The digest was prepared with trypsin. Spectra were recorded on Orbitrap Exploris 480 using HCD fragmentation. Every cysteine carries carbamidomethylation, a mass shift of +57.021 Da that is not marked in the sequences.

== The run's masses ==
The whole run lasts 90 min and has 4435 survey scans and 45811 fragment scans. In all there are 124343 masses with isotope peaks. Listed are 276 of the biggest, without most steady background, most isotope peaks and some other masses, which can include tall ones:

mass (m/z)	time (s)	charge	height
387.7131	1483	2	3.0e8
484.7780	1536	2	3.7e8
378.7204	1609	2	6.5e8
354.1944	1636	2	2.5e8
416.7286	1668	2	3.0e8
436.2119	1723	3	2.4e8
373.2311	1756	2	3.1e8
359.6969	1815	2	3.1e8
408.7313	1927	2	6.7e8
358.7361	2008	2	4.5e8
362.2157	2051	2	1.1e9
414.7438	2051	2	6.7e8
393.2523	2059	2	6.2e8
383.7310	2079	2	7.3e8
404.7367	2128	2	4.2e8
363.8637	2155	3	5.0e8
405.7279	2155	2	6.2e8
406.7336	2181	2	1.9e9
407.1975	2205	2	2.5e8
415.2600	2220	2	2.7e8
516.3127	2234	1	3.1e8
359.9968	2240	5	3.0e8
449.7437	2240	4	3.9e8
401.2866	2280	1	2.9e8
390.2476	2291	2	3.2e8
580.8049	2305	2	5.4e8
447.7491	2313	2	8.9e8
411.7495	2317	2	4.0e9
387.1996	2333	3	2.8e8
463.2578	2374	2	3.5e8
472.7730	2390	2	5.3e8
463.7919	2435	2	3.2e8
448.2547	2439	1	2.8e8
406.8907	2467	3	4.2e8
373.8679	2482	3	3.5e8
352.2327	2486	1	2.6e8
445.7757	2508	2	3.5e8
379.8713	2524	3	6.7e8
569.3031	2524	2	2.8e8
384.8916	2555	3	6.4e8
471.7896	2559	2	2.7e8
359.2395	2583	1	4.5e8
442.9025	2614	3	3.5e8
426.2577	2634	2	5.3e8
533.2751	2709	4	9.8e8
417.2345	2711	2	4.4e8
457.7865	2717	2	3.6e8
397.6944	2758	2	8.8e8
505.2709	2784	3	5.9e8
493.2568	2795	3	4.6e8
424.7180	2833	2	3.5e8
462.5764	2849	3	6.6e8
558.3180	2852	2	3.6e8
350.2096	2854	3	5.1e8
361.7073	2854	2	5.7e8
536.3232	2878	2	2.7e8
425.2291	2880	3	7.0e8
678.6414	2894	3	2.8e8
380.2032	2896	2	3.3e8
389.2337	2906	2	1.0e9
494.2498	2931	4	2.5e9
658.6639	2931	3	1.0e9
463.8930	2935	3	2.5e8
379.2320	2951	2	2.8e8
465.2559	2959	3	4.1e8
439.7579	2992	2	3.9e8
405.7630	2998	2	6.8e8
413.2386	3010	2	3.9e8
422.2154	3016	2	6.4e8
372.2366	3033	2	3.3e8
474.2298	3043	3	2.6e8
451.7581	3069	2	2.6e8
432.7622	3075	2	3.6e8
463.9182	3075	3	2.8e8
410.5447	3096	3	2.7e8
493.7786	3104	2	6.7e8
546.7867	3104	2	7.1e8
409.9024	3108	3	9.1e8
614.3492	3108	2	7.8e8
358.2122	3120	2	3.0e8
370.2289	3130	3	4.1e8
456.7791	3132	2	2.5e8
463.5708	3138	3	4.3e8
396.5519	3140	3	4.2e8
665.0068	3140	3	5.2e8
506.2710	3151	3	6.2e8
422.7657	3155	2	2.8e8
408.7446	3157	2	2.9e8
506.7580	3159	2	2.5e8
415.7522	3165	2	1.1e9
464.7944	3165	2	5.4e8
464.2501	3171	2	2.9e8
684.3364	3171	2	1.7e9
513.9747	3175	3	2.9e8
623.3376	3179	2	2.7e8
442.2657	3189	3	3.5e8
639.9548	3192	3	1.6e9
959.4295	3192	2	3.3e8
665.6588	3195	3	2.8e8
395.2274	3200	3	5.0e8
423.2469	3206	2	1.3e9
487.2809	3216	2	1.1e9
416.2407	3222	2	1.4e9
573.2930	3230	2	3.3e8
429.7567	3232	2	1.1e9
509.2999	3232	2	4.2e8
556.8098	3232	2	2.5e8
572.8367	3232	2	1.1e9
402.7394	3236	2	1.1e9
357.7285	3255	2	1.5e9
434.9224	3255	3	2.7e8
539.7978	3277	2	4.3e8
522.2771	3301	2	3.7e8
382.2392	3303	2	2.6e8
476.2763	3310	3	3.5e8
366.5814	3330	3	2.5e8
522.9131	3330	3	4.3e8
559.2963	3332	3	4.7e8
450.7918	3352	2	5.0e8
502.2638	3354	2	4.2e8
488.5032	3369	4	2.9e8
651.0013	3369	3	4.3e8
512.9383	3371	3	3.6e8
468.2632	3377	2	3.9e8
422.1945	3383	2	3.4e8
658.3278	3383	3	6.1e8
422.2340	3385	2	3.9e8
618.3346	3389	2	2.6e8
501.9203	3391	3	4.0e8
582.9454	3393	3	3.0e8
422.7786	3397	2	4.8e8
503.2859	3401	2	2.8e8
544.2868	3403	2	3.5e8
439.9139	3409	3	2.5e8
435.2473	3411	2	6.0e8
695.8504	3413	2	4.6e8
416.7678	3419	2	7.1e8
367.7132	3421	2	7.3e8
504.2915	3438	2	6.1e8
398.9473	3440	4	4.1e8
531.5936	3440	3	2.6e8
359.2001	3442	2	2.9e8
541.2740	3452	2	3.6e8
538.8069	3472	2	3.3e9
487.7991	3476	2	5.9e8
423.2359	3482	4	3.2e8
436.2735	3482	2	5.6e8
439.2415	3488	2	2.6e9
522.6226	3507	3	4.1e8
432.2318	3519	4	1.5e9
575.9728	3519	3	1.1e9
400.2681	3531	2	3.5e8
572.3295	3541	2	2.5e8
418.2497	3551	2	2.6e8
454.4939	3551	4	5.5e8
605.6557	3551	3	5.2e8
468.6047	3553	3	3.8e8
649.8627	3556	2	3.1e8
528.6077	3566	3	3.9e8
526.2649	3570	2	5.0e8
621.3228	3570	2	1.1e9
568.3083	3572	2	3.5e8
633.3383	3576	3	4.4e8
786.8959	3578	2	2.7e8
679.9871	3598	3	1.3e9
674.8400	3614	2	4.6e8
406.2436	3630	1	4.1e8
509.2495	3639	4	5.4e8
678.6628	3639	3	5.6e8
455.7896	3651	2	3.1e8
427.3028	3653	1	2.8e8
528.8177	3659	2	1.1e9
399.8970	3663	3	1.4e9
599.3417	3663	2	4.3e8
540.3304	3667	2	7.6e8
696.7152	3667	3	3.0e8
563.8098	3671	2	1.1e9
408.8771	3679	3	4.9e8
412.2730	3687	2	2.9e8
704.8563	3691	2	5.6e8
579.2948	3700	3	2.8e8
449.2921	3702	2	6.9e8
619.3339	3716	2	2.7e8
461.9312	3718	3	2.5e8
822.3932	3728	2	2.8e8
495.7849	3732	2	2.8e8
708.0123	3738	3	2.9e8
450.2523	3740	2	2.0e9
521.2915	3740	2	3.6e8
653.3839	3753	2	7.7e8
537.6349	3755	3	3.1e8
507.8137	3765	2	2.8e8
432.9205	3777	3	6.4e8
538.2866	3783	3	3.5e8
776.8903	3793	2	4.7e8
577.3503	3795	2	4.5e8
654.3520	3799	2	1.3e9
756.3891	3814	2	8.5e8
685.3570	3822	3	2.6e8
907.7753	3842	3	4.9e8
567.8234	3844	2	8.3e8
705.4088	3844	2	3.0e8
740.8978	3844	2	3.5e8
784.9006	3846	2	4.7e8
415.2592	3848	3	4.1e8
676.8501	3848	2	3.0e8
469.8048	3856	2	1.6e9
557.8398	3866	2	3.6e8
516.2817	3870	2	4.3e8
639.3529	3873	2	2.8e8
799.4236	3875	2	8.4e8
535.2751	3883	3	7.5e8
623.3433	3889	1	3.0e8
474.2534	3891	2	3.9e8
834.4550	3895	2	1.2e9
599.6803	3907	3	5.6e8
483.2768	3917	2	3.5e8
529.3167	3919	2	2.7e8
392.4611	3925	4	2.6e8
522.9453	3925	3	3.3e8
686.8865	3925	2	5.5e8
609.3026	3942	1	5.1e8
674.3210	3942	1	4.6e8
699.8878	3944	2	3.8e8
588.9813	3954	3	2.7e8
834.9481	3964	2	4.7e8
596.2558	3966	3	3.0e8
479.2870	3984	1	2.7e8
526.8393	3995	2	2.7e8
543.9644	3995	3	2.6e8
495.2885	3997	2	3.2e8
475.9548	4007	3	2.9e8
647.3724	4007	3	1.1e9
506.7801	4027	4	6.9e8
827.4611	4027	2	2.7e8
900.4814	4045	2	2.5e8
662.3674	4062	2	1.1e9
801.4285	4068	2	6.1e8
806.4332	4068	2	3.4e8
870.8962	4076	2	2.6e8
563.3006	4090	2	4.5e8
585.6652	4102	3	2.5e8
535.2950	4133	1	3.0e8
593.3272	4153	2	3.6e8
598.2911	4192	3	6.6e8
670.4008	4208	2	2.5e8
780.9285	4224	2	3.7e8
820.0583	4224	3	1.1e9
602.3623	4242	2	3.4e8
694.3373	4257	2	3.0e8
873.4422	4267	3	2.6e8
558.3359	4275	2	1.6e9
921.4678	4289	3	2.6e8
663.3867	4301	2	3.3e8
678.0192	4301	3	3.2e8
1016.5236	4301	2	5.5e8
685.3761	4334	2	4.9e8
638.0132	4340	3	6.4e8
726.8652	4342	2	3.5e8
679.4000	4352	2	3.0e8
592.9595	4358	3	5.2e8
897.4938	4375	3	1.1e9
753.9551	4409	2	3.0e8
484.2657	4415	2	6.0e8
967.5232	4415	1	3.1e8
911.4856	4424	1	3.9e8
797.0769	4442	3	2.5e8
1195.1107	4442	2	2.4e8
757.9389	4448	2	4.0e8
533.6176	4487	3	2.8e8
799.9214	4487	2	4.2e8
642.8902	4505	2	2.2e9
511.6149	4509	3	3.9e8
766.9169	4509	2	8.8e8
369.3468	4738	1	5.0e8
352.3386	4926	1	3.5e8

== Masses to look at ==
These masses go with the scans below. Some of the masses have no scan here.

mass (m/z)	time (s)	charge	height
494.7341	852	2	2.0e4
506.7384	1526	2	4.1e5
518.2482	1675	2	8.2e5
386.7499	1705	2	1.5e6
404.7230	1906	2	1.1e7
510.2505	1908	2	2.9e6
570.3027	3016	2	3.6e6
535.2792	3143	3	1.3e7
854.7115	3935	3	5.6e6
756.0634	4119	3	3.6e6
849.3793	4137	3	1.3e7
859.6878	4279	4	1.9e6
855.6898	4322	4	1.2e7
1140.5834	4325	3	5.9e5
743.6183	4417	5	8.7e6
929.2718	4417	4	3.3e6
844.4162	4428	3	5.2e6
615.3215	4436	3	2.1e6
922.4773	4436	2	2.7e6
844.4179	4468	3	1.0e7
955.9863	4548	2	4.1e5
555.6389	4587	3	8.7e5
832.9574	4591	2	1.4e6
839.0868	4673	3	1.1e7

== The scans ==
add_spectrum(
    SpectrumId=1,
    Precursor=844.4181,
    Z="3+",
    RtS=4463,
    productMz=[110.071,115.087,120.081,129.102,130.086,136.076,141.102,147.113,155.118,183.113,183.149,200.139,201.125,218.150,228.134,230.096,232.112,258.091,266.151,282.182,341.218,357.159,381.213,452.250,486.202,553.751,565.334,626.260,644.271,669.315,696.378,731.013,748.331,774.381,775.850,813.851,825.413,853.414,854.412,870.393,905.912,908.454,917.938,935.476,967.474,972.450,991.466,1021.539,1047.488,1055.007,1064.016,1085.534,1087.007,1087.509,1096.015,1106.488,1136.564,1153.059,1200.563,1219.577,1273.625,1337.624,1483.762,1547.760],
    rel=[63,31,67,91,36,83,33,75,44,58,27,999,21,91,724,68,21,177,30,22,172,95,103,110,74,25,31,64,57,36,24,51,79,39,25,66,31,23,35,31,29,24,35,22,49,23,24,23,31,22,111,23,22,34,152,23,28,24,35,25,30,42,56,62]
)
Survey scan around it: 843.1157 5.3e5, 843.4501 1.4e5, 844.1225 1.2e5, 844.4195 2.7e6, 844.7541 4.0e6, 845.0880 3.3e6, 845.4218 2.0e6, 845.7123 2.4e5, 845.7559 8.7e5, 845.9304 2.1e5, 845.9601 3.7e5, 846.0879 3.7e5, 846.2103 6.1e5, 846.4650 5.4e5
Peaks accounted for: y1 +K at 147.113; y2 +A at 218.150; y3 +Y at 381.213; y4 +A at 452.250; y5 +I at 565.334; y6 +M at 696.378; y7 +E at 825.413; y8 +M[Oxidation] at 972.450; y9 +I at 1085.534; y10 +D at 1200.563; y11 +H at 1337.624; y11 2+ at 669.315; y13 +PI at 1547.760; y13 2+ at 774.381; y15 2+ +GT at 853.414; y16 2+ +E at 917.938; y17 2+ +V at 967.474; y18 2+ +C at 1047.488; y19 2+ +P at 1096.015; y19 3+ at 731.013; b2 +NI at 228.134; b3 +I at 341.218; y1-H2O at 129.102; y1-NH3 at 130.086; y2-NH3 at 201.125; y8-CH4SO at 908.454; y9-CH4SO at 1021.539; y10-CH4SO at 1136.564; y11-CH4SO at 1273.625; y13-CH4SO at 1483.762; y17-CH4SO 2+ at 935.476; y19-CH4SO 2+ at 1064.016; y19-H2O 2+ at 1087.007; y19-NH3 2+ at 1087.509; a2 at 200.139; int PC-CO at 230.096; int PC at 258.091; int PCV at 357.159; int PCVE at 486.202; int PCVEGT at 644.271; imm(H) at 110.071; imm(Y) at 136.076
Suggested sequence: NIIPCVEGTPIHDIM[Oxidation]EMIAYAK
P(correct): 0.99
Not ruled out: none found

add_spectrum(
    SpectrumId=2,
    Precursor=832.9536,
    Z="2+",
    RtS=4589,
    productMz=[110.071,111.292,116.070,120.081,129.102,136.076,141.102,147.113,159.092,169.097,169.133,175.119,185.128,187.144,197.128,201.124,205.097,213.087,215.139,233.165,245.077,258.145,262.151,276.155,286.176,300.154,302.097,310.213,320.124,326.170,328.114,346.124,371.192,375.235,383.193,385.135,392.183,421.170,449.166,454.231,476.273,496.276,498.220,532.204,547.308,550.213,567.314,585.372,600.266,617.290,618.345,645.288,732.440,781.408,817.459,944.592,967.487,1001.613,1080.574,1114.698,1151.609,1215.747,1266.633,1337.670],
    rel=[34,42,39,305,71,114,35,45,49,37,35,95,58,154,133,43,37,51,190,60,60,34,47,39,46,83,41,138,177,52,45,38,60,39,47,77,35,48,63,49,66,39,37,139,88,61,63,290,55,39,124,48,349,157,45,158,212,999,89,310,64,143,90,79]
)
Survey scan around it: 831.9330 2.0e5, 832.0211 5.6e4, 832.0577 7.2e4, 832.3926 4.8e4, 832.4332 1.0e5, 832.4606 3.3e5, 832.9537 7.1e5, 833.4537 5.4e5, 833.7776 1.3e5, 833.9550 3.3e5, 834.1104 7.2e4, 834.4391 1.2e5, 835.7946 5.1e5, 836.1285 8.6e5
Peaks accounted for: y1 +K at 147.113; y2 +E at 276.155; y4 +TV at 476.273; y5 +A at 547.308; y6 +A at 618.345; y7 +Y at 781.408; y8 +W at 967.487; y9 +L at 1080.574; y10 +A at 1151.609; y11 +D at 1266.633; y12 +A at 1337.670; b2 +LT at 215.139; y1-H2O at 129.102; y2-H2O at 258.145; b2-H2O at 197.128; b3-H2O at 310.213; b5-H2O at 496.276; b6-H2O at 567.314; a2 at 187.144; int TLA at 286.176; int LAD at 300.154; int LADA at 371.192; imm(Y) at 136.076; imm(W) at 159.092
Suggested sequence: LTLADALWYAATVEK
P(correct): 0.90
Not ruled out: none found

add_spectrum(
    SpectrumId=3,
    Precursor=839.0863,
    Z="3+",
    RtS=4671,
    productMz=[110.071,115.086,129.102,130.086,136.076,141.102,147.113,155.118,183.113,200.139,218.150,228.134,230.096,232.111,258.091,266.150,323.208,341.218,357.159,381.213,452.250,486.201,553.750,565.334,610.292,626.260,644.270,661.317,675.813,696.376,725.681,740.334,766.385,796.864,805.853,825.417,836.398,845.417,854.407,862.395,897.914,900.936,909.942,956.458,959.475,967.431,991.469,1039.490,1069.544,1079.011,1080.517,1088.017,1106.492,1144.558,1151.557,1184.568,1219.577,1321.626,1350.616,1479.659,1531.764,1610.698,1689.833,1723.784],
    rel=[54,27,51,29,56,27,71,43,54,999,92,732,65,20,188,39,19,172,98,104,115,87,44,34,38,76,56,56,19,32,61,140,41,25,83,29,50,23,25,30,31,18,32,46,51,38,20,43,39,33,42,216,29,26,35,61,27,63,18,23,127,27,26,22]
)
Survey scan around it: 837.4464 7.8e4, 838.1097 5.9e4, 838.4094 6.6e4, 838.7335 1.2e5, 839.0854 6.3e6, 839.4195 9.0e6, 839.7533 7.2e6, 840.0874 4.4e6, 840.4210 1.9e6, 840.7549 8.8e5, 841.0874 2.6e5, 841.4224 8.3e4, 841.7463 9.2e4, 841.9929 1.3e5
Compared with scan 1, the neutral mass is about 16.00 Da lighter. Shared peaks include that scan's b3, y1, y2, y3, y4, y5, y6 and y7. Shifted by that mass, divided by the ion's charge: scan 1's y8 to 956.458, y9 to 1069.544, y10 to 1184.568, y11 to 1321.626, y11 2+ to 661.317.
Peaks accounted for: y1 +K at 147.113; y2 +A at 218.150; y3 +Y at 381.213; y4 +A at 452.250; y5 +I at 565.334; y6 +M at 696.376; y7 +E at 825.417; y8 +M at 956.458; y9 +I at 1069.544; y10 +D at 1184.568; y11 +H at 1321.626; y11 2+ at 661.317; y13 +PI at 1531.764; y13 2+ at 766.385; y15 +GT at 1689.833; y15 2+ at 845.417; y16 2+ +E at 909.942; y17 2+ +V at 959.475; y18 2+ +C at 1039.490; y19 2+ +P at 1088.017; y19 3+ at 725.681; y20 2+ +I at 1144.558; b2 +NI at 228.134; b3 +I at 341.218; y1-H2O at 129.102; y1-NH3 at 130.086; y16-H2O 2+ at 900.936; y19-H2O 2+ at 1079.011; b3-H2O at 323.208; a2 at 200.139; int PC-CO at 230.096; int PC at 258.091; int PCV at 357.159; int PCVE at 486.201; int PCVEGT at 644.270; imm(H) at 110.071; imm(Y) at 136.076
Suggested sequence: NIIPCVEGTPIHDIMEMIAYAK
P(correct): 0.99
Not ruled out: none found

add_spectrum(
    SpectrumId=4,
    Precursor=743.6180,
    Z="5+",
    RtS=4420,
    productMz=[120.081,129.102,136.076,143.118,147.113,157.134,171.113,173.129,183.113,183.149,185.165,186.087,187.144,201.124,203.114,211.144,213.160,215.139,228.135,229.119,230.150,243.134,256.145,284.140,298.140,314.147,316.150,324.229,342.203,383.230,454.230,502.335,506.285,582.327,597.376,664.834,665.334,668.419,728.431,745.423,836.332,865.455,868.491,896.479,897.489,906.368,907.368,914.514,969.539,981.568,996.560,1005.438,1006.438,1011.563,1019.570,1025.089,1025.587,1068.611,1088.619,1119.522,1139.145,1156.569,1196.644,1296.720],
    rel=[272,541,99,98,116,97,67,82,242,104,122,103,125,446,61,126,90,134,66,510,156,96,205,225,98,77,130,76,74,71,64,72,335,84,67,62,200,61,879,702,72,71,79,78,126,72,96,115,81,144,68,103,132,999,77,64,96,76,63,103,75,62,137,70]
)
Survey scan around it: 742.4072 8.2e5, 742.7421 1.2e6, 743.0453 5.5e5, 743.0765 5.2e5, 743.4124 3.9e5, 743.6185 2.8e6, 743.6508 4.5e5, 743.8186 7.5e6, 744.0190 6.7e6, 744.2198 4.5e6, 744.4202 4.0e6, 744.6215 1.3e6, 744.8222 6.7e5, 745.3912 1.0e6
Peaks accounted for: y1 +K at 147.113; y4 +VQK at 502.335; y6 +PE at 728.431; y7 +W at 914.514; y8 +P at 1011.563; y8 2+ at 506.285; y10 +GQ at 1196.644; y18 2+ at 996.560; y20 2+ +AL at 1088.619; y29 3+ at 1019.570; b2 +LD at 229.119; b3 +S at 316.150; b13 at 1296.720; b20 2+ at 1025.587; b23 2+ +LGG at 1139.145; y1-H2O at 129.102; b3-H2O at 298.140; a2 at 201.124; int LG-CO at 143.118; int LG at 171.113; int VL-CO at 185.165; int QG at 186.087; int LT-CO at 187.144; int VL at 213.160; int LT at 215.139; int VQ at 228.135; int TK at 230.150; int LE at 243.134; int PW-CO at 256.145; int PW at 284.140; int QGQ at 314.147; int VLE at 342.203; int PEVQ at 454.230; int PEVQK at 582.327
Suggested sequence: LDSLTKPQGSLGVLEALAKQLGGIQGQPWPEVQKK
P(correct): 0.90
Not ruled out: none found

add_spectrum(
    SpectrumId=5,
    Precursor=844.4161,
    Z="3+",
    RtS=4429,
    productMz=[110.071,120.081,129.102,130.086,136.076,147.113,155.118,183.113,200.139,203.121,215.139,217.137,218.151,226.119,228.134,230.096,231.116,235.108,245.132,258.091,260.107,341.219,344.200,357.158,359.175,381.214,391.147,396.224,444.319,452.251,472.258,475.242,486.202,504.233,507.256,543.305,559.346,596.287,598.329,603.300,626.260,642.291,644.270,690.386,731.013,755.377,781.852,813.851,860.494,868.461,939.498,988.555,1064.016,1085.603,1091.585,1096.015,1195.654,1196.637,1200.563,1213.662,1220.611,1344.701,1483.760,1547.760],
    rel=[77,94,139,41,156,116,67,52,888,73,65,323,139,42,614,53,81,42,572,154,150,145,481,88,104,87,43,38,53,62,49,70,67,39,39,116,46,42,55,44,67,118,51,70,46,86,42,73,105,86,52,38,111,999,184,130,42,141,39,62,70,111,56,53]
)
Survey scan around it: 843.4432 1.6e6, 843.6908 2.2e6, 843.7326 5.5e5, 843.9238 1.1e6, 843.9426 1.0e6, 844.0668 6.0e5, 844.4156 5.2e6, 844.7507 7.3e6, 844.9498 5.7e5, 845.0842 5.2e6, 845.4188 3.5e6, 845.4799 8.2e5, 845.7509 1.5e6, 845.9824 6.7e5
The same precursor as scan 1. Shared peaks include that scan's y1, y2, y3, y4, y10, y13, y19 2+ and y19 3+.
Peaks accounted for: y1 +K at 147.113; y2 +A at 218.151; y3 +Y at 381.214; y4 +A at 452.251; y10 at 1200.563; y13 +PIH at 1547.760; y19 2+ at 1096.015; y19 3+ at 731.013; b2 +NI at 228.134; b3 +I at 341.219; y1-H2O at 129.102; y1-NH3 at 130.086; y13-CH4SO at 1483.760; y19-CH4SO 2+ at 1064.016; a2 at 200.139; int PCV at 357.158; int PCVE at 486.202; int PCVEGT at 644.270; imm(H) at 110.071; imm(Y) at 136.076
Suggested sequence: NIIPCVEGTPIHDIM[Oxidation]EMIAYAK
P(correct): 0.60
Not ruled out: NIIPCVEGTPIHDIMEM[Oxidation]IAYAK (0.30)
Apparently also in the isolation window: MLVMQPQGLMDIIAK (2+, m/z 844.45): b2 at 245.132; b3 at 344.200; y4 at 444.319; b4 at 475.242; y5 at 559.346; b5 at 603.300; y6 at 690.386; y8 at 860.494; y9 at 988.555; y10 at 1085.603; y11 at 1213.662; y12 at 1344.701

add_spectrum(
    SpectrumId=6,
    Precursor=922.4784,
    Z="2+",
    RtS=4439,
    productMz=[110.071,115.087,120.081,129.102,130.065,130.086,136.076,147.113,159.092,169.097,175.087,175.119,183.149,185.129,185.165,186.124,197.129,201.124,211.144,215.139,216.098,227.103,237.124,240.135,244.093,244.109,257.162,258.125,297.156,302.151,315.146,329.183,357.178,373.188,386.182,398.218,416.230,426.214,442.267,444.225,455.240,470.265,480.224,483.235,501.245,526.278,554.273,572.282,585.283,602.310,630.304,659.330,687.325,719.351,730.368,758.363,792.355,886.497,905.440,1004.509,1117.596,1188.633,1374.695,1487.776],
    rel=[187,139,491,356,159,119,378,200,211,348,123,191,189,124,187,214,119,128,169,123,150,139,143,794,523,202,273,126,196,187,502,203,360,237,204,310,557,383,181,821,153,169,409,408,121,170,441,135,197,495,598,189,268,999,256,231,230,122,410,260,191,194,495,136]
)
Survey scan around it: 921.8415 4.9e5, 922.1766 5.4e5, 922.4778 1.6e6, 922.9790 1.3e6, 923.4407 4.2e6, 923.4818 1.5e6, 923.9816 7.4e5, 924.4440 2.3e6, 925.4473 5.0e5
Peaks accounted for: y1 +K at 147.113; y6 at 792.355; y7 +L at 905.440; y8 +V at 1004.509; y9 +L at 1117.596; y10 +A at 1188.633; y12 +GE at 1374.695; y13 +L at 1487.776; b3 +N[Deamidated]GA at 244.093; b4 +L at 357.178; b5 +L at 470.265; y1-H2O at 129.102; y1-NH3 at 130.086; a3 at 216.098; a4 at 329.183; a5 at 442.267
Suggested sequence: N[Deamidated]GALLGEALVLCNEELK
P(correct): 0.95
Not ruled out: none found

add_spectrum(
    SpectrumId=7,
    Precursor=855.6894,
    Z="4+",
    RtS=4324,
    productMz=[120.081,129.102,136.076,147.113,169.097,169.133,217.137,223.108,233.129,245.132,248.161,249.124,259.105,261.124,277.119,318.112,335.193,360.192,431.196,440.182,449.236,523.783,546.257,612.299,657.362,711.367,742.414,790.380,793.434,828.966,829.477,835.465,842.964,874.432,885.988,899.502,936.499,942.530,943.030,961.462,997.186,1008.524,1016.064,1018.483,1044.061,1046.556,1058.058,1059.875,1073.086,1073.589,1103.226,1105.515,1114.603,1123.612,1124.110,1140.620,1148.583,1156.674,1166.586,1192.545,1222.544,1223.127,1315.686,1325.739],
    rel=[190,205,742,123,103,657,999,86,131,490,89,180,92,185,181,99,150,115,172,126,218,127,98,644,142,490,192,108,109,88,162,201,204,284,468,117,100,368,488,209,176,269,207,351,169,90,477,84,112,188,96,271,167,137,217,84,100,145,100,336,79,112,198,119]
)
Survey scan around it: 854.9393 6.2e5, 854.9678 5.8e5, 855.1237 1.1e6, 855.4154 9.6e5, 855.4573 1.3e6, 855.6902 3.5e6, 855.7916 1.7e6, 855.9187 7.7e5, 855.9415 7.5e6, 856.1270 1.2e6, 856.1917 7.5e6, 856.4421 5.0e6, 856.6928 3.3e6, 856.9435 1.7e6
Peaks accounted for: y1 +K at 147.113; y2 +T at 248.161; y3 +S at 335.193; y4 +N at 449.236; y5 +Y at 612.299; y6 +V at 711.367; y7 +Y at 874.432; y8 +S at 961.462; y9 +G at 1018.483; y10 +S at 1105.515; y11 +S at 1192.545; y21 2+ at 1166.586; y22 2+ +L at 1223.127; y24 2+ +GK at 1315.686; y27 3+ +PYV at 997.186; b2 +IM at 245.132; b4 +AD at 431.196; b7 +PYV at 790.380; b16 2+ at 936.499; b18 2+ +SG at 1008.524; b19 2+ +V at 1058.058; b20 2+ +L at 1114.603; y1-H2O at 129.102; a2 at 217.137; int PY-CO at 233.129; int PY at 261.124; int MAD at 318.112; int PYV at 360.192; imm(F) at 120.081; imm(Y) at 136.076
Suggested sequence: IMADPYVGKLAFFRVYSGVLSSGSYVYNSTK
P(correct): 0.99
Not ruled out: none found

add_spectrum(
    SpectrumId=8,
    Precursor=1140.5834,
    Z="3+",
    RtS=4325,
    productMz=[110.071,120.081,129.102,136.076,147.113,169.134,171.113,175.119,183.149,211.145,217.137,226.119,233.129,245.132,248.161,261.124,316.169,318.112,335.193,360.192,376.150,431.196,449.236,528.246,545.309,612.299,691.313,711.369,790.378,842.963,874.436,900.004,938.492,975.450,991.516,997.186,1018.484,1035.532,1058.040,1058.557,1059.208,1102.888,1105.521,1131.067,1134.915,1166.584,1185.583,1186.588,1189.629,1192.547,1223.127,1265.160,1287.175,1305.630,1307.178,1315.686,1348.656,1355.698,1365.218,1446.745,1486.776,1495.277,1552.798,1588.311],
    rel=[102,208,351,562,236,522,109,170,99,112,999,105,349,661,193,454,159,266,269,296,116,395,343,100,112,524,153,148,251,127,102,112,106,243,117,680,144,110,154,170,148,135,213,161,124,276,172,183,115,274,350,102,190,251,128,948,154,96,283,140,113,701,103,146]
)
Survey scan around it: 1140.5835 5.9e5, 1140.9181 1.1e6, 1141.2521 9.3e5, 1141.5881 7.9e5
Same neutral mass as scan 7, at another charge and at about the same time. Shared peaks include scan 7's y6, y7, y9, y10, y11, y21 2+, y22 2+ and y24 2+.
Peaks accounted for: y1 +K at 147.113; y2 +T at 248.161; y3 +S at 335.193; y4 +N at 449.236; y5 +Y at 612.299; y6 +V at 711.369; y7 +Y at 874.436; y9 +GS at 1018.484; y10 +S at 1105.521; y11 +S at 1192.547; y12 +L at 1305.630; y20 2+ at 1131.067; y21 2+ +A at 1166.584; y22 2+ +L at 1223.127; y23 2+ +K at 1287.175; y24 2+ +G at 1315.686; y25 2+ +V at 1365.218; y26 2+ +Y at 1446.745; y27 2+ +P at 1495.277; y28 2+ +D at 1552.798; y28 3+ at 1035.532; y29 2+ +A at 1588.311; y29 3+ at 1059.208; y30 3+ +M at 1102.888; b2 +IM at 245.132; b3 +A at 316.169; b4 +D at 431.196; b5 +P at 528.246; b6 +Y at 691.313; b7 +V at 790.378; y1-H2O at 129.102; y24-NH3 2+ at 1307.178; y27-NH3 2+ at 1486.776; a2 at 217.137; parent-NH3 3+ at 1134.915; int PY-CO at 233.129; int PY at 261.124; int MAD at 318.112; int PYV at 360.192; int DPY at 376.150; int PYVGK at 545.309; imm(F) at 120.081; imm(Y) at 136.076
Suggested sequence: IMADPYVGKLAFFRVYSGVLSSGSYVYNSTK
P(correct): 0.99
Not ruled out: none found

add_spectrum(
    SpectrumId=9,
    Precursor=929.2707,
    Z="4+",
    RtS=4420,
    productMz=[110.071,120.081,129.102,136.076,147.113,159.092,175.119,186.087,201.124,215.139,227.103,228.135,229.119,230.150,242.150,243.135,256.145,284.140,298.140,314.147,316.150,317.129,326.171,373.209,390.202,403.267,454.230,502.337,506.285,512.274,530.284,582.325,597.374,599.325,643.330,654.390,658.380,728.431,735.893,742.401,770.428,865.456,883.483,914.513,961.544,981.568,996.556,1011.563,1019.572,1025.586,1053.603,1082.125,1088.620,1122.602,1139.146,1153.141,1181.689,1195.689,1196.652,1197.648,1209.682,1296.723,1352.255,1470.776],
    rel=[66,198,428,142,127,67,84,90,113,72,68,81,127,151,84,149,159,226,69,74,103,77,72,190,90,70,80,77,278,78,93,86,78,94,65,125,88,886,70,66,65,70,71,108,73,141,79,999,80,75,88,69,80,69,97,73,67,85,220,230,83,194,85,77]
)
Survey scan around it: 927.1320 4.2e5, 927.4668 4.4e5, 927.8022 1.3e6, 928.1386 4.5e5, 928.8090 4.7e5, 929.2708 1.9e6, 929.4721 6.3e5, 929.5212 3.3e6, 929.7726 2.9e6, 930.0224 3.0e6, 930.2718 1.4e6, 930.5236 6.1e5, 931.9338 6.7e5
Same neutral mass as scan 4, at another charge and at about the same time. The peaks in common include scan 4's y6, y7, y8, y8 2+, y10, y18 2+, y20 2+ and y29 3+.
Peaks accounted for: y1 +K at 147.113; y3 +QK at 403.267; y4 +V at 502.337; y6 +PE at 728.431; y7 +W at 914.513; y8 +P at 1011.563; y8 2+ at 506.285; y10 +GQ at 1196.652; y18 2+ at 996.556; y20 2+ +AL at 1088.620; y21 2+ +E at 1153.141; y22 2+ +L at 1209.682; y29 3+ at 1019.572; b2 +LD at 229.119; b3 +S at 316.150; b5 +LT at 530.284; b6 +K at 658.380; b8 +PQ at 883.483; b12 at 1197.648; b12 2+ at 599.325; b13 +V at 1296.723; b19 2+ at 961.544; b20 2+ +Q at 1025.586; b21 2+ +L at 1082.125; b23 2+ +GG at 1139.146; b24 2+ +I at 1195.689; b27 2+ +QGQ at 1352.255; y1-H2O at 129.102; b3-H2O at 298.140; b5-H2O at 512.274; a2 at 201.124; int QG at 186.087; int LT at 215.139; int PE at 227.103; int VQ at 228.135; int TK at 230.150; int QL at 242.150; int LE at 243.135; int PW-CO at 256.145; int PW at 284.140; int QGQ at 314.147; int PEV at 326.171; int PEVQ at 454.230; int PEVQK at 582.325; imm(W) at 159.092
Suggested sequence: LDSLTKPQGSLGVLEALAKQLGGIQGQPWPEVQKK
P(correct): 0.99
Not ruled out: none found

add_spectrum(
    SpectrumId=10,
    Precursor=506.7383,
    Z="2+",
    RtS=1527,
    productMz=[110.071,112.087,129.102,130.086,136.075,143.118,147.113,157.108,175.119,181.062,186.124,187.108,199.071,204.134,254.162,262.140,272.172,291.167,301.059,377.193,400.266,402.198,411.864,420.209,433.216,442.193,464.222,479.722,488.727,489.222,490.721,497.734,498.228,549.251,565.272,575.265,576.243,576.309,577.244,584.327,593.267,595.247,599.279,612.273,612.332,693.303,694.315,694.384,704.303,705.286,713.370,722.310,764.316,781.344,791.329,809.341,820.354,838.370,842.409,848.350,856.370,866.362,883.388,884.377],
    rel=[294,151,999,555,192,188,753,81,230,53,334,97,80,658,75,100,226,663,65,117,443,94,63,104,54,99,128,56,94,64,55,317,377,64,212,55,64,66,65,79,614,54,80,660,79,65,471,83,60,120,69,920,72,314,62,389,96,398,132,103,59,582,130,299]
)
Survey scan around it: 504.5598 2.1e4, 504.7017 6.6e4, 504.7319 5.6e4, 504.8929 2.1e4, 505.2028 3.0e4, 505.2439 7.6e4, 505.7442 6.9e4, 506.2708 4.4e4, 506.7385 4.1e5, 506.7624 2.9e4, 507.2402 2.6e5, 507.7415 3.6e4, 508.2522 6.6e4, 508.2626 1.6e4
Peaks accounted for: y1 +K at 147.113; y2 +G at 204.134; y3 +S at 291.167; y4 +E at 420.209; y5 +E at 549.251; y7 +GS at 693.303; y8 +Y at 856.370; b3 +RYG at 377.193; b4 +S at 464.222; b5 +E at 593.267; b6 +E at 722.310; b7 +S at 809.341; b8 +G at 866.362; y1-H2O at 129.102; y1-NH3 at 130.086; y2-H2O at 186.124; y2-NH3 at 187.108; y4-H2O at 402.198; b5-NH3 at 576.243; b6-H2O at 704.303; b6-NH3 at 705.286; b7-H2O at 791.329; b8-H2O at 848.350; a5 at 565.272; a6 at 694.315; a7 at 781.344; a8 at 838.370; parent-H2O 2+ at 497.734; parent-NH3 2+ at 498.228; imm(R-NH3) at 112.087; imm(Y) at 136.075
Suggested sequence: RYGSEESGK
P(correct): 0.99
Not ruled out: none found

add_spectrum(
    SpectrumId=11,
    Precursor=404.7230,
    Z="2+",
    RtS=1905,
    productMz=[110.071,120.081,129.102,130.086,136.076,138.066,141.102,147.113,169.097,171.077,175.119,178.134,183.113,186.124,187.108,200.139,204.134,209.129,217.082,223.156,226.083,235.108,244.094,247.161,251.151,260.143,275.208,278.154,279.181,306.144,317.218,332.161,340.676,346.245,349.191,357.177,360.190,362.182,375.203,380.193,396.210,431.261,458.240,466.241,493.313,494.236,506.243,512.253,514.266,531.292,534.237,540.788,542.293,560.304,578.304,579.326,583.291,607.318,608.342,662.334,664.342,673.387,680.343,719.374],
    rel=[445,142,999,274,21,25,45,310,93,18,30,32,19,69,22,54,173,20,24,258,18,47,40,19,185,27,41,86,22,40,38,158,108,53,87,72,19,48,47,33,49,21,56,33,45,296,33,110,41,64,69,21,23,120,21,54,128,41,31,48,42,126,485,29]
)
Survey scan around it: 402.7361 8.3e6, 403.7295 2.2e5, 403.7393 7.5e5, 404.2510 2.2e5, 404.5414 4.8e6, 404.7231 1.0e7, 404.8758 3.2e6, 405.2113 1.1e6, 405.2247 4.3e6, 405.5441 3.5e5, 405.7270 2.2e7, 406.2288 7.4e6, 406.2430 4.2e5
Peaks accounted for: y1 +K at 147.113; y2 +M at 278.154; y3 +A at 349.191; y4 +Y at 512.253; y5 +A at 583.291; y6 +P at 680.343; y6 2+ at 340.676; b5 at 531.292; b6 +M at 662.334; y1-H2O at 129.102; y1-NH3 at 130.086; y2-H2O at 260.143; y3-NH3 at 332.161; b2-NH3 at 209.129; b3-H2O at 279.181; b5-NH3 at 514.266; parent-NH3 2+ at 396.210; int AYA at 306.144; int PAYAM at 534.237; imm(Y) at 136.076
Suggested sequence: KPAYAMK
P(correct): 0.99
Not ruled out: none found

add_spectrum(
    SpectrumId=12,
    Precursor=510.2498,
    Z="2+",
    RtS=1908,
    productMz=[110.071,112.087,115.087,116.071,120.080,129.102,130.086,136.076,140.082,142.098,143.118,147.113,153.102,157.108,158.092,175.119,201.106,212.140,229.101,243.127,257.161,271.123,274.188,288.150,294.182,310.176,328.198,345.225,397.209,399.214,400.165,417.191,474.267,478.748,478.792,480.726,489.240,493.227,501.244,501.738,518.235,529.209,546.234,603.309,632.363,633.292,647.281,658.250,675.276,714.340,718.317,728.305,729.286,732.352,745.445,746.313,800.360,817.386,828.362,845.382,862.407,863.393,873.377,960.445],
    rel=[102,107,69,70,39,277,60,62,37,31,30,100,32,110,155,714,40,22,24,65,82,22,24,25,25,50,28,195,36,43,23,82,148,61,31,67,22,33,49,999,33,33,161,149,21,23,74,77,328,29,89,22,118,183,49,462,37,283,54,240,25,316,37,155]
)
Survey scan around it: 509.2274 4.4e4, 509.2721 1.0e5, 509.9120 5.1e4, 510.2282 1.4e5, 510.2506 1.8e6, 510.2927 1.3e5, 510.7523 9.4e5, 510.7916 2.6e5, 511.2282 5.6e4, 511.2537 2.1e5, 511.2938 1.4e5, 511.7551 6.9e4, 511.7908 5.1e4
Peaks accounted for: y1 +R at 175.119; y2 +V at 274.188; y3 +A at 345.225; y4 +E at 474.267; y5 +E at 603.309; y6 +E at 732.352; y7 +M at 863.393; b2 +RM at 288.150; b3 +E at 417.191; b4 +E at 546.234; b5 +E at 675.276; b6 +A at 746.313; b7 +V at 845.382; y1-H2O at 157.108; y1-NH3 at 158.092; y2-NH3 at 257.161; y3-NH3 at 328.198; y6-H2O at 714.340; b2-NH3 at 271.123; b3-NH3 at 400.165; b4-NH3 at 529.209; b5-NH3 at 658.250; b6-H2O at 728.305; b6-NH3 at 729.286; b7-NH3 at 828.362; a4 at 518.235; a5 at 647.281; a6 at 718.317; a7 at 817.386; parent-H2O 2+ at 501.244; parent-NH3 2+ at 501.738; imm(R-NH3) at 112.087
Suggested sequence: RMEEEAVR
P(correct): 0.99
Not ruled out: none found

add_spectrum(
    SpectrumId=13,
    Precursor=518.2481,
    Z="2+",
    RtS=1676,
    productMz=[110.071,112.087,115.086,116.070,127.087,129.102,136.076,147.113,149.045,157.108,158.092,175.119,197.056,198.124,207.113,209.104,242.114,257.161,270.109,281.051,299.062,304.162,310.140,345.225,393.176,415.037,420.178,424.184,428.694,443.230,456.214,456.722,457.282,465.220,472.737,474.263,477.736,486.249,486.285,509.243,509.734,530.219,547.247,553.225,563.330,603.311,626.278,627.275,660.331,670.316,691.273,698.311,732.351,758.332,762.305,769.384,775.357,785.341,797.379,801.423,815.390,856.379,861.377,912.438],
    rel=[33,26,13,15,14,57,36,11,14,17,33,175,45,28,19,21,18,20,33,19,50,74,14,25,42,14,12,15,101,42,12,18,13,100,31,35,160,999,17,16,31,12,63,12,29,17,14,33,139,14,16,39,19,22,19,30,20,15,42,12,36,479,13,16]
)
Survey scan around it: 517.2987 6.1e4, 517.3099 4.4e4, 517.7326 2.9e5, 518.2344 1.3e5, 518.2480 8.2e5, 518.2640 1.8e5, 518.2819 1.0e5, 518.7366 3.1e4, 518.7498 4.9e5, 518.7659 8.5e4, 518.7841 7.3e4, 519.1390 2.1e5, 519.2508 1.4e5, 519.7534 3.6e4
Against scan 12, this peptide measures about 16.00 Da heavier. Shared peaks include scan 12's y1, y3, y4, y5 and y6. Shifted by that mass: scan 12's b5 to 691.273, b6 to 762.305, b7 to 861.377.
Peaks accounted for: y1 +R at 175.119; y3 +AV at 345.225; y4 +E at 474.263; y5 +E at 603.311; y6 +E at 732.351; b5 at 691.273; b6 +A at 762.305; b7 +V at 861.377; y1-H2O at 157.108; y1-NH3 at 158.092; y2-NH3 at 257.161; y7-CH4SO at 815.390; b5-CH4SO at 627.275; b6-CH4SO at 698.311; b7-CH4SO at 797.379; parent-CH4SO 2+ at 486.249; parent-H2O 2+ at 509.243; parent-NH3 2+ at 509.734; imm(R-NH3) at 112.087
Suggested sequence: RM[Oxidation]EEEAVR
P(correct): 0.90
Not ruled out: none found

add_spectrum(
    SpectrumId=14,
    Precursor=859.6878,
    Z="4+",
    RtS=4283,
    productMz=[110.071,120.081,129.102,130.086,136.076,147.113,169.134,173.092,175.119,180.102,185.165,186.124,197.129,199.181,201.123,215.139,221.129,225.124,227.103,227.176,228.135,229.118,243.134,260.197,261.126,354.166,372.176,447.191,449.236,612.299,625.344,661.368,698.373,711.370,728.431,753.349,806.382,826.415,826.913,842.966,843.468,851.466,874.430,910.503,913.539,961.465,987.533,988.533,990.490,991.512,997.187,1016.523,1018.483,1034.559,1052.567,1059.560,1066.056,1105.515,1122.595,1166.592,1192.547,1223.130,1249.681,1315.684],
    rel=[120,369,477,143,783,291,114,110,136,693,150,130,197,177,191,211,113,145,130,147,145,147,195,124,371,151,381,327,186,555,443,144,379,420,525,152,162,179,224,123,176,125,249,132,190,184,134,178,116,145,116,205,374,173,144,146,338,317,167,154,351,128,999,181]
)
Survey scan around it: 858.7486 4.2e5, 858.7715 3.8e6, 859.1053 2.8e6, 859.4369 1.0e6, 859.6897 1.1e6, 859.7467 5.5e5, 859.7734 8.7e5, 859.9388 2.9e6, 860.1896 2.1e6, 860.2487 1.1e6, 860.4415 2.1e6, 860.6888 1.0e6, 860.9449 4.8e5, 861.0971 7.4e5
Compared with scan 7, the neutral mass is about 15.99 Da heavier. Shared peaks include scan 7's y8, y9, y10, y11, y21 2+, y22 2+, y24 2+ and y27 3+. Moved by the same mass, divided by the ion's charge: scan 7's b2 to 261.126, b4 to 447.191, b7 to 806.382, b18 2+ to 1016.523, b19 2+ to 1066.056.
Peaks accounted for: y1 +K at 147.113; y4 +NST at 449.236; y4 2+ at 225.124; y5 +Y at 612.299; y6 +V at 711.370; y7 +Y at 874.430; y8 +S at 961.465; y9 +G at 1018.483; y10 +S at 1105.515; y11 +S at 1192.547; y21 2+ at 1166.592; y22 2+ +L at 1223.130; y24 2+ +GK at 1315.684; y27 3+ +PYV at 997.187; b2 +IM[Oxidation] at 261.126; b4 +AD at 447.191; b7 +PYV at 806.382; b18 2+ at 1016.523; b19 2+ +V at 1066.056; b20 2+ +L at 1122.595; y1-H2O at 129.102; y1-NH3 at 130.086; b2-CH4SO at 197.129; int GK at 186.124; int LS at 201.123; imm(F) at 120.081; imm(Y) at 136.076
Suggested sequence: IM[Oxidation]ADPYVGKLAFFRVYSGVLSSGSYVYNSTK
P(correct): 0.99
Not ruled out: none found

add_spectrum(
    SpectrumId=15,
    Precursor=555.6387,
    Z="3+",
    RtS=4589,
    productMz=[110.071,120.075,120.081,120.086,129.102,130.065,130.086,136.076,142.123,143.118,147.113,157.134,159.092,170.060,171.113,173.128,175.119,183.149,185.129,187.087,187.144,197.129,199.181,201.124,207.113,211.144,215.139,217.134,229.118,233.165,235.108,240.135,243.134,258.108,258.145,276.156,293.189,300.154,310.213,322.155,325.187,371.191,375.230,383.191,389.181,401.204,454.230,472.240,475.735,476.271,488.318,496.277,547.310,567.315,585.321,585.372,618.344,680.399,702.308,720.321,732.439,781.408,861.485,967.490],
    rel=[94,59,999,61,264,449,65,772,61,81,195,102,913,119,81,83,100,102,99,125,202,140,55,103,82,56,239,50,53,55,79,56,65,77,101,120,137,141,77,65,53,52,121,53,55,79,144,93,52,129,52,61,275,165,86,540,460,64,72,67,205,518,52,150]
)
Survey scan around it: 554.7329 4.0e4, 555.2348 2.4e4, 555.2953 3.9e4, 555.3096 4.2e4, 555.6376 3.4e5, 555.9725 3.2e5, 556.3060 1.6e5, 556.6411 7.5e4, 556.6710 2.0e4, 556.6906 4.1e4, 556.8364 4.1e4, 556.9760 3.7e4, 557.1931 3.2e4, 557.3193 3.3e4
Same neutral mass as scan 2, in a different charge state and at about the same time. Shared peaks include scan 2's b2, y1, y2, y4, y5, y6, y7 and y8.
Peaks accounted for: y1 +K at 147.113; y2 +E at 276.156; y4 +TV at 476.271; y5 +A at 547.310; y6 +A at 618.344; y7 +Y at 781.408; y8 +W at 967.490; b2 +LT at 215.139; b6 at 585.321; y1-H2O at 129.102; y1-NH3 at 130.086; y2-H2O at 258.145; y8-NH3 2+ at 475.735; b2-H2O at 197.129; b3-H2O at 310.213; b5-H2O at 496.277; b6-H2O at 567.315; b7-H2O at 680.399; a2 at 187.144; int LA-CO at 157.134; int TV-CO at 173.128; int LA at 185.129; int TV at 201.124; int YA-CO at 207.113; int VE at 229.118; int YA at 235.108; int ADA at 258.108; int LAD at 300.154; int LADA at 371.191; int TLAD at 401.204; imm(Y) at 136.076; imm(W) at 159.092
Suggested sequence: LTLADALWYAATVEK
P(correct): 0.90
Not ruled out: none found

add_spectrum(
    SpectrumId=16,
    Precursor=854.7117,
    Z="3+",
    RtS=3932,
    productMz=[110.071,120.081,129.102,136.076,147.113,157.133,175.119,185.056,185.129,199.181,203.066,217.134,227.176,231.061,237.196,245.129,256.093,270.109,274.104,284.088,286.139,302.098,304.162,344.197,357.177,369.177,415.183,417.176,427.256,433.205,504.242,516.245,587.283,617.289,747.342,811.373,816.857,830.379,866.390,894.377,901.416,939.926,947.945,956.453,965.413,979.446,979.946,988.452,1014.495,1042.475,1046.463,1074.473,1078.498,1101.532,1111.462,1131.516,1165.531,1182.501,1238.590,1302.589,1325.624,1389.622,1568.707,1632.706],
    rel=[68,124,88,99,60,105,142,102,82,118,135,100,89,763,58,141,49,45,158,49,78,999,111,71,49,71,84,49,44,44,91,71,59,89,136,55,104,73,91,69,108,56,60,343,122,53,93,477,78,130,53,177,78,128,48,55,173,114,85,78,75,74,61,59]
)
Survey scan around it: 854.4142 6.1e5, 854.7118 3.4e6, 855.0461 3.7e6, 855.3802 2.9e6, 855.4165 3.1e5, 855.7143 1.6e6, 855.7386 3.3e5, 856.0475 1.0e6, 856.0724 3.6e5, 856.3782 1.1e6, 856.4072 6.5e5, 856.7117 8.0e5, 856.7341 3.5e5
Peaks accounted for: y1 +R at 175.119; y2 +E at 304.162; y3 +E at 433.205; y4 +A at 504.242; y6 +GW at 747.342; y7 +M[Oxidation] at 894.377; y8 +A at 965.413; y9 +L at 1078.498; y10 +S at 1165.531; y11 +H at 1302.589; y12 +S at 1389.622; y14 +NE at 1632.706; y14 2+ at 816.857; y15 2+ +V at 866.390; y16 2+ +F at 939.926; y17 2+ +P at 988.452; y19 2+ +GD at 1074.473; b2 +DD at 231.061; b3 +A at 302.098; b4 +L at 415.183; y7-CH4SO at 830.379; y8-CH4SO at 901.416; y9-CH4SO at 1014.495; y10-CH4SO at 1101.532; y11-CH4SO at 1238.590; y12-CH4SO at 1325.624; y14-CH4SO at 1568.707; y17-CH4SO 2+ at 956.453; y17-H2O 2+ at 979.446; y17-NH3 2+ at 979.946; y19-CH4SO 2+ at 1042.475; b3-H2O at 284.088; a2 at 203.066; a3 at 274.104; int AL-CO at 157.133; int AL at 185.129; int PF-CO at 217.134; int PF at 245.129; int GDP at 270.109; int LGD at 286.139; int PFV at 344.197; int DALG at 357.177; int GDPF at 417.176; int PFVNE at 587.283; imm(H) at 110.071; imm(F) at 120.081
Suggested sequence: DDALGDPFVNESHSLAM[Oxidation]GWAEER
P(correct): 0.99
Not ruled out: none found

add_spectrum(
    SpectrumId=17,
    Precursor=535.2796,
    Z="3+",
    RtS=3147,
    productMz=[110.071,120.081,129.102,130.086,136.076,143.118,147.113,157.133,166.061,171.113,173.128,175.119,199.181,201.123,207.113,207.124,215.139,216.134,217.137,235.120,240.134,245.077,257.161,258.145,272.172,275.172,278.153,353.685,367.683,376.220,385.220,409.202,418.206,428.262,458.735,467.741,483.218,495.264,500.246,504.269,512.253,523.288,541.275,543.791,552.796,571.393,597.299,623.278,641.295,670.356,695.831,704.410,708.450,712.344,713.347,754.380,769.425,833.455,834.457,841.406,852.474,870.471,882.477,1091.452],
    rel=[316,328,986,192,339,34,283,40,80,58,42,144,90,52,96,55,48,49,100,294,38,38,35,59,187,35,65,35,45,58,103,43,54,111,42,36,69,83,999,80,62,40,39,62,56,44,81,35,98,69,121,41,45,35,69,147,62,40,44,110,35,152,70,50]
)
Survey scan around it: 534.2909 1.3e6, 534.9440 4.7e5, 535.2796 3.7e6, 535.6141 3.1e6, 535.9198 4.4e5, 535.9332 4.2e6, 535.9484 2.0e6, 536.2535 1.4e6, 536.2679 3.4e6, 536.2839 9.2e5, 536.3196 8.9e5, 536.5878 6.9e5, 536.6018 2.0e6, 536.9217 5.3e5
Peaks accounted for: y1 +K at 147.113; y2 +Q at 275.172; y3 +T at 376.220; y4 +F at 523.288; y5 +F at 670.356; y6 +V at 769.425; y7 +T at 870.471; y8 2+ +H at 504.269; y9 2+ +P at 552.796; b3 +RLD at 385.220; b4 +D at 500.246; b5 +P at 597.299; b6 2+ +H at 367.683; b7 2+ +T at 418.206; b8 2+ +V at 467.741; b9 2+ +F at 541.275; y1-H2O at 129.102; y1-NH3 at 130.086; y2-H2O at 257.161; y2-NH3 at 258.145; y8-H2O 2+ at 495.264; y9-H2O 2+ at 543.791; b4-NH3 at 483.218; b7-H2O 2+ at 409.202; b8-H2O 2+ at 458.735; int TV-CO at 173.128; int TV at 201.123; int PH-CO at 207.124; int PH at 235.120; imm(H) at 110.071; imm(F) at 120.081
Suggested sequence: RLDDPHTVFFTQK
P(correct): 0.99
Not ruled out: none found
Apparently also in the isolation window: SKDETYKLESFMK (3+, m/z 535.93): b2 at 216.134; y2 at 278.153; y4 at 512.253; y5 at 641.295; y6 at 754.380; y7 at 882.477

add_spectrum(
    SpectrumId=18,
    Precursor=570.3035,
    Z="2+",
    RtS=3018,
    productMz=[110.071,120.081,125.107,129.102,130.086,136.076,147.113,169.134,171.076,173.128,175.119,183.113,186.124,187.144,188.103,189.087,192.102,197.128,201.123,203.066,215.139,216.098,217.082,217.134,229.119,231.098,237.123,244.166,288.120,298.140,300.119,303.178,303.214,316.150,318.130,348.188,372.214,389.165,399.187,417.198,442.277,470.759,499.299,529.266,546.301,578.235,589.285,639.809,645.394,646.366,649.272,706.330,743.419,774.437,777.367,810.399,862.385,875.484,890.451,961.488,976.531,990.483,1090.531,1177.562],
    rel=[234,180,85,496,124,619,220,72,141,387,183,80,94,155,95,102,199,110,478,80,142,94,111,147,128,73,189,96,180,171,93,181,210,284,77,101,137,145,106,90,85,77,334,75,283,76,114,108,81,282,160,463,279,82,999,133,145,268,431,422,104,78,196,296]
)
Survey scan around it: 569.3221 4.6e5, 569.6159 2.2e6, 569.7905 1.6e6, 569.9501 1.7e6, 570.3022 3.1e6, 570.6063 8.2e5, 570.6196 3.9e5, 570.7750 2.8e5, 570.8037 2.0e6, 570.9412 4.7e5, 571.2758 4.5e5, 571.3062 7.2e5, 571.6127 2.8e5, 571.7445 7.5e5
Peaks accounted for: y1 +K at 147.113; y6 at 645.394; y7 +E at 774.437; y8 +T at 875.484; y9 +T at 976.531; y1-H2O at 129.102; y1-NH3 at 130.086; a2 at 237.123; imm(Y) at 136.076
Suggested sequence: YTTENLTGLK
P(correct): 0.90
Not ruled out: none found
Apparently also in the isolation window: LSDLTSEAIACGADRK (3+, m/z 569.62): b2 at 201.123; y2 at 303.214; b3 at 316.150; y5 at 546.301; y6 at 706.330; y7 at 777.367; y8 at 890.451; y9 at 961.488; y10 at 1090.531; y11 at 1177.562

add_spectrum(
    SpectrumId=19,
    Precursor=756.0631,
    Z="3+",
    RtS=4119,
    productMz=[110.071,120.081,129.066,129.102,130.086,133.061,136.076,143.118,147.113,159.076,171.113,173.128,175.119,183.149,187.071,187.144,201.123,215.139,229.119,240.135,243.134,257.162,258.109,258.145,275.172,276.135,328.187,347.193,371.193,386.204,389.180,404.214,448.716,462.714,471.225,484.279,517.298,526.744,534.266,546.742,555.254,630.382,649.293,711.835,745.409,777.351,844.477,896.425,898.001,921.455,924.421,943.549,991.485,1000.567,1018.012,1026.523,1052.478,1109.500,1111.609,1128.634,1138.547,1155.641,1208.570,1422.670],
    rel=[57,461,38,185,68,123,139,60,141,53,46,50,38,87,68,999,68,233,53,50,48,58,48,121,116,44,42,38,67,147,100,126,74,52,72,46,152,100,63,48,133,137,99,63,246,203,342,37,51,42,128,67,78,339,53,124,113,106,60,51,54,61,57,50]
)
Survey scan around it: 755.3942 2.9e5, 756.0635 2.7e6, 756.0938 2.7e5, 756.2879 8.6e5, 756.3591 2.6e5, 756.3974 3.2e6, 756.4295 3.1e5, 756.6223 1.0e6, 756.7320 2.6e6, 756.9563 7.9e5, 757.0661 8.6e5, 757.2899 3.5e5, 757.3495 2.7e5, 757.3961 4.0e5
Peaks accounted for: y1 +K at 147.113; y2 +Q at 275.172; y3 +E at 404.214; y4 +I at 517.298; y5 +I at 630.382; y6 +D at 745.409; y7 +V at 844.477; y8 +V at 943.549; y9 +G at 1000.567; y10 +Q at 1128.634; y16 2+ at 921.455; y18 2+ +PI at 1026.523; b2 +TL at 215.139; b9 at 991.485; b10 +F at 1138.547; y1-H2O at 129.102; y1-NH3 at 130.086; y2-H2O at 257.162; y2-NH3 at 258.145; y3-H2O at 386.204; y10-NH3 at 1111.609; y18-NH3 2+ at 1018.012; a2 at 187.144; int IG-CO at 143.118; int IG at 171.113; int DI-CO at 201.123; int DI at 229.119; int IE at 243.134; int EQ at 258.109; int QF at 276.135; int VDI at 328.187; int IEQ at 371.193; int IIEQ at 484.279; int PIGHE at 534.266; int PIGHED at 649.293; imm(H) at 110.071; imm(F) at 120.081
Suggested sequence: TLPIGHEDQFQGVVDIIEQK
P(correct): 0.99
Not ruled out: none found

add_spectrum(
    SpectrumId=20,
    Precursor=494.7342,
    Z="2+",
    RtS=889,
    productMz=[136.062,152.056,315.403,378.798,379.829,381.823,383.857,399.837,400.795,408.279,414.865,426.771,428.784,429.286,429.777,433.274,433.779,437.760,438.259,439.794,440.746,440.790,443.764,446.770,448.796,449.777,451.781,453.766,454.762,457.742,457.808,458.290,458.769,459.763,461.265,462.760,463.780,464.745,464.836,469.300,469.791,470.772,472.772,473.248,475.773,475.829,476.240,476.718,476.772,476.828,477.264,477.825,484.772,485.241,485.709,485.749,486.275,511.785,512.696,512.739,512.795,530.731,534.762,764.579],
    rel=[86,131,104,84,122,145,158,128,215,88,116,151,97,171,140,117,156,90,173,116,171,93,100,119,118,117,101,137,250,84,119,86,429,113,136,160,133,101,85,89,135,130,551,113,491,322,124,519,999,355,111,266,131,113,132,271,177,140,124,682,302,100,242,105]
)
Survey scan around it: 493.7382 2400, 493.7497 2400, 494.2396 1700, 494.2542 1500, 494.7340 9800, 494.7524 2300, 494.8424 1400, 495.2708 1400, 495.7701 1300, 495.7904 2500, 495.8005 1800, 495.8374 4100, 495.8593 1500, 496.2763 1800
Peaks accounted for: -
Suggested sequence: no peptide assigned

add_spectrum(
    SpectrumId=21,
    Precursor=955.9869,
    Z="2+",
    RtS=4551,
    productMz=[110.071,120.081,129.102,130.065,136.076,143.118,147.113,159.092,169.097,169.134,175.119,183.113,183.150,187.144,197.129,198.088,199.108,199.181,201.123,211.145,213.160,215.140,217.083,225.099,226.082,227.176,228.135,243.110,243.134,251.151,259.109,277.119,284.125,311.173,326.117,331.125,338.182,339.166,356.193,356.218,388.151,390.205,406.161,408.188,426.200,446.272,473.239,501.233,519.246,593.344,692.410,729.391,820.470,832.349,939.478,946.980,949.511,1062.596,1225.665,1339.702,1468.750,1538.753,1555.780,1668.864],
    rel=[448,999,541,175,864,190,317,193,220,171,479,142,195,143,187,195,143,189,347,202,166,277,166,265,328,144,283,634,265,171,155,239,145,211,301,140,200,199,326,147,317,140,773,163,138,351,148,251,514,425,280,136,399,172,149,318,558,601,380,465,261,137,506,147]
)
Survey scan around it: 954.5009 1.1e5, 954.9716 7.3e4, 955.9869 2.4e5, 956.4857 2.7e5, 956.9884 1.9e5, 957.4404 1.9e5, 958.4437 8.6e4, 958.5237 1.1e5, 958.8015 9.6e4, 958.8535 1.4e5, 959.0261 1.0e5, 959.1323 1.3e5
Peaks accounted for: y1 +R at 175.119; y4 +SAL at 446.272; y5 +F at 593.344; y6 +V at 692.410; y7 +Q at 820.470; y8 +E at 949.511; y9 +L at 1062.596; y10 +Y at 1225.665; y11 +N at 1339.702; y12 +E at 1468.750; y13 +S at 1555.780; y14 +I at 1668.864; b2 +QN at 243.110; b3 +I at 356.193; y13-NH3 at 1538.753; b2-H2O at 225.099; b2-NH3 at 226.082; b3-H2O at 338.182; b3-NH3 at 339.166; b4-NH3 at 426.200; b7-NH3 at 832.349; parent-H2O 2+ at 946.980; int IS-H2O at 183.113; int IS at 201.123; int LE-CO at 215.140; int SE at 217.083; int NI at 228.135; int LE at 243.134; int SEN at 331.125; imm(F) at 120.081; imm(Y) at 136.076
Suggested sequence: QNISENYLEQVFSALR
P(correct): 0.99
Not ruled out: none found

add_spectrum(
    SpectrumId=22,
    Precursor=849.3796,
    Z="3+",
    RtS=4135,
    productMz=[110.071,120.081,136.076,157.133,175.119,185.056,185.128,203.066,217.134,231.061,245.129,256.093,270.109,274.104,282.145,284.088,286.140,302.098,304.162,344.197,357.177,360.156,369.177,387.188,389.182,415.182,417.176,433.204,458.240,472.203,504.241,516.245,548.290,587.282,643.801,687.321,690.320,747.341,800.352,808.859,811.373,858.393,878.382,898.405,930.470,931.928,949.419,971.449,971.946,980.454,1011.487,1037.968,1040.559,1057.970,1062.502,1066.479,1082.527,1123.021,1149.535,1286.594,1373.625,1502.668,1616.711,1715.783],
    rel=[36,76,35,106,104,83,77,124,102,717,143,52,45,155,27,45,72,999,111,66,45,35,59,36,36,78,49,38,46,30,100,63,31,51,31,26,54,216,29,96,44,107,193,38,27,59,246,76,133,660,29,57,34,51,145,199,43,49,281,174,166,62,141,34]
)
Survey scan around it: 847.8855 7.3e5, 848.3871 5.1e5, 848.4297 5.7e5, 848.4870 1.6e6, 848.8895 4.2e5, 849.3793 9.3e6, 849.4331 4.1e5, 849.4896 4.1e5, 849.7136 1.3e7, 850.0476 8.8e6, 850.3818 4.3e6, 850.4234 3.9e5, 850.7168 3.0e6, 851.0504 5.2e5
Compared with scan 16, this peptide measures about 16.00 Da lighter. Recurring here: that scan's b2, b3, b4, y1, y2, y3, y4 and y6. Shifted by that mass: scan 16's y7 to 878.382, y8 to 949.419, y9 to 1062.502, y10 to 1149.535, y11 to 1286.594.
Peaks accounted for: y1 +R at 175.119; y2 +E at 304.162; y3 +E at 433.204; y4 +A at 504.241; y5 +W at 690.320; y6 +G at 747.341; y7 +M at 878.382; y8 +A at 949.419; y9 +L at 1062.502; y10 +S at 1149.535; y11 +H at 1286.594; y11 2+ at 643.801; y12 +S at 1373.625; y12 2+ at 687.321; y13 +E at 1502.668; y14 +N at 1616.711; y14 2+ at 808.859; y15 +V at 1715.783; y15 2+ at 858.393; y16 2+ +F at 931.928; y17 2+ +P at 980.454; y18 2+ +D at 1037.968; y19 2+ +G at 1066.479; y20 2+ +L at 1123.021; b2 +DD at 231.061; b3 +A at 302.098; b4 +L at 415.182; b5 +G at 472.203; y14-NH3 2+ at 800.352; y17-H2O 2+ at 971.449; y17-NH3 2+ at 971.946; y19-NH3 2+ at 1057.970; b3-H2O at 284.088; a2 at 203.066; a3 at 274.104; a4 at 387.188; int AL-CO at 157.133; int AL at 185.128; int PF-CO at 217.134; int PF at 245.129; int GDP at 270.109; int LGD at 286.140; int PFV at 344.197; int DALG at 357.177; int DPF at 360.156; int GDPF at 417.176; int PFVN at 458.240; int PFVNE at 587.282; imm(H) at 110.071; imm(F) at 120.081
Suggested sequence: DDALGDPFVNESHSLAMGWAEER
P(correct): 0.99
Not ruled out: none found

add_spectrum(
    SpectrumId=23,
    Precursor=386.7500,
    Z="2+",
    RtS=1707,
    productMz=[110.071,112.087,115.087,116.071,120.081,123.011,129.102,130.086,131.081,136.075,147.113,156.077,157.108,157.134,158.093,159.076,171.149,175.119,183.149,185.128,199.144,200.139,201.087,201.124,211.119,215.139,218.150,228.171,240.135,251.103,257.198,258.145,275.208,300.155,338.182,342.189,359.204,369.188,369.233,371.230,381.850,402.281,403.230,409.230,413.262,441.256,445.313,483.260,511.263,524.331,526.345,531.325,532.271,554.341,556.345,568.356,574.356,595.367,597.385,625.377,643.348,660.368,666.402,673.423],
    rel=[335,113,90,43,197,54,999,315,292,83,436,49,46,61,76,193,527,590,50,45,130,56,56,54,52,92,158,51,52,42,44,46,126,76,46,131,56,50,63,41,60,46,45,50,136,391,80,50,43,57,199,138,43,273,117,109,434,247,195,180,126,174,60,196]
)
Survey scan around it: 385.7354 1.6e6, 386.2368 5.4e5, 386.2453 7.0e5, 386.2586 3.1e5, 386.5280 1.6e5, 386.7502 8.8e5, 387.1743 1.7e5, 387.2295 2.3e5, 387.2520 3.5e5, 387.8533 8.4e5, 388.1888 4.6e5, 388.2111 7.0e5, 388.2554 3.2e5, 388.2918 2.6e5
Peaks accounted for: y1 +K at 147.113; y2 +K at 275.208; y4 +AV at 445.313; y5 +E at 574.356; y6 +V at 673.423; b2 +VV at 199.144; y1-H2O at 129.102; y1-NH3 at 130.086; y2-H2O at 257.198; y5-H2O at 556.345; a2 at 171.149; int VEA at 300.155
Suggested sequence: VVEAVKK
P(correct): 0.99
Not ruled out: none found

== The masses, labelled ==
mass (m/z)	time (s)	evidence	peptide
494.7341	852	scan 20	unassigned
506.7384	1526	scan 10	RYGSEESGK
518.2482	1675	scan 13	RM[Oxidation]EEEAVR
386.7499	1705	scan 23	VVEAVKK
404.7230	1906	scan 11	KPAYAMK
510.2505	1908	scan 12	RMEEEAVR
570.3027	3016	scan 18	YTTENLTGLK
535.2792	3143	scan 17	RLDDPHTVFFTQK
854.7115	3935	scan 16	DDALGDPFVNESHSLAM[Oxidation]GWAEER
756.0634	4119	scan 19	TLPIGHEDQFQGVVDIIEQK
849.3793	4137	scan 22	DDALGDPFVNESHSLAMGWAEER
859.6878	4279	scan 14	IM[Oxidation]ADPYVGKLAFFRVYSGVLSSGSYVYNSTK
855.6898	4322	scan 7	IMADPYVGKLAFFRVYSGVLSSGSYVYNSTK
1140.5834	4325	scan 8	IMADPYVGKLAFFRVYSGVLSSGSYVYNSTK
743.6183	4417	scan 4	LDSLTKPQGSLGVLEALAKQLGGIQGQPWPEVQKK
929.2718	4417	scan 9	LDSLTKPQGSLGVLEALAKQLGGIQGQPWPEVQKK
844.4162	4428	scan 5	NIIPCVEGTPIHDIM[Oxidation]EMIAYAK (site uncertain)
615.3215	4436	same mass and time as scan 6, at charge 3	N[Deamidated]GALLGEALVLCNEELK
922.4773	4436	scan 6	N[Deamidated]GALLGEALVLCNEELK
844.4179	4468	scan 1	NIIPCVEGTPIHDIM[Oxidation]EMIAYAK
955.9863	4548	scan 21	QNISENYLEQVFSALR
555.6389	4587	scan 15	LTLADALWYAATVEK
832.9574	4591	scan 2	LTLADALWYAATVEK
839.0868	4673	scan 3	NIIPCVEGTPIHDIMEMIAYAK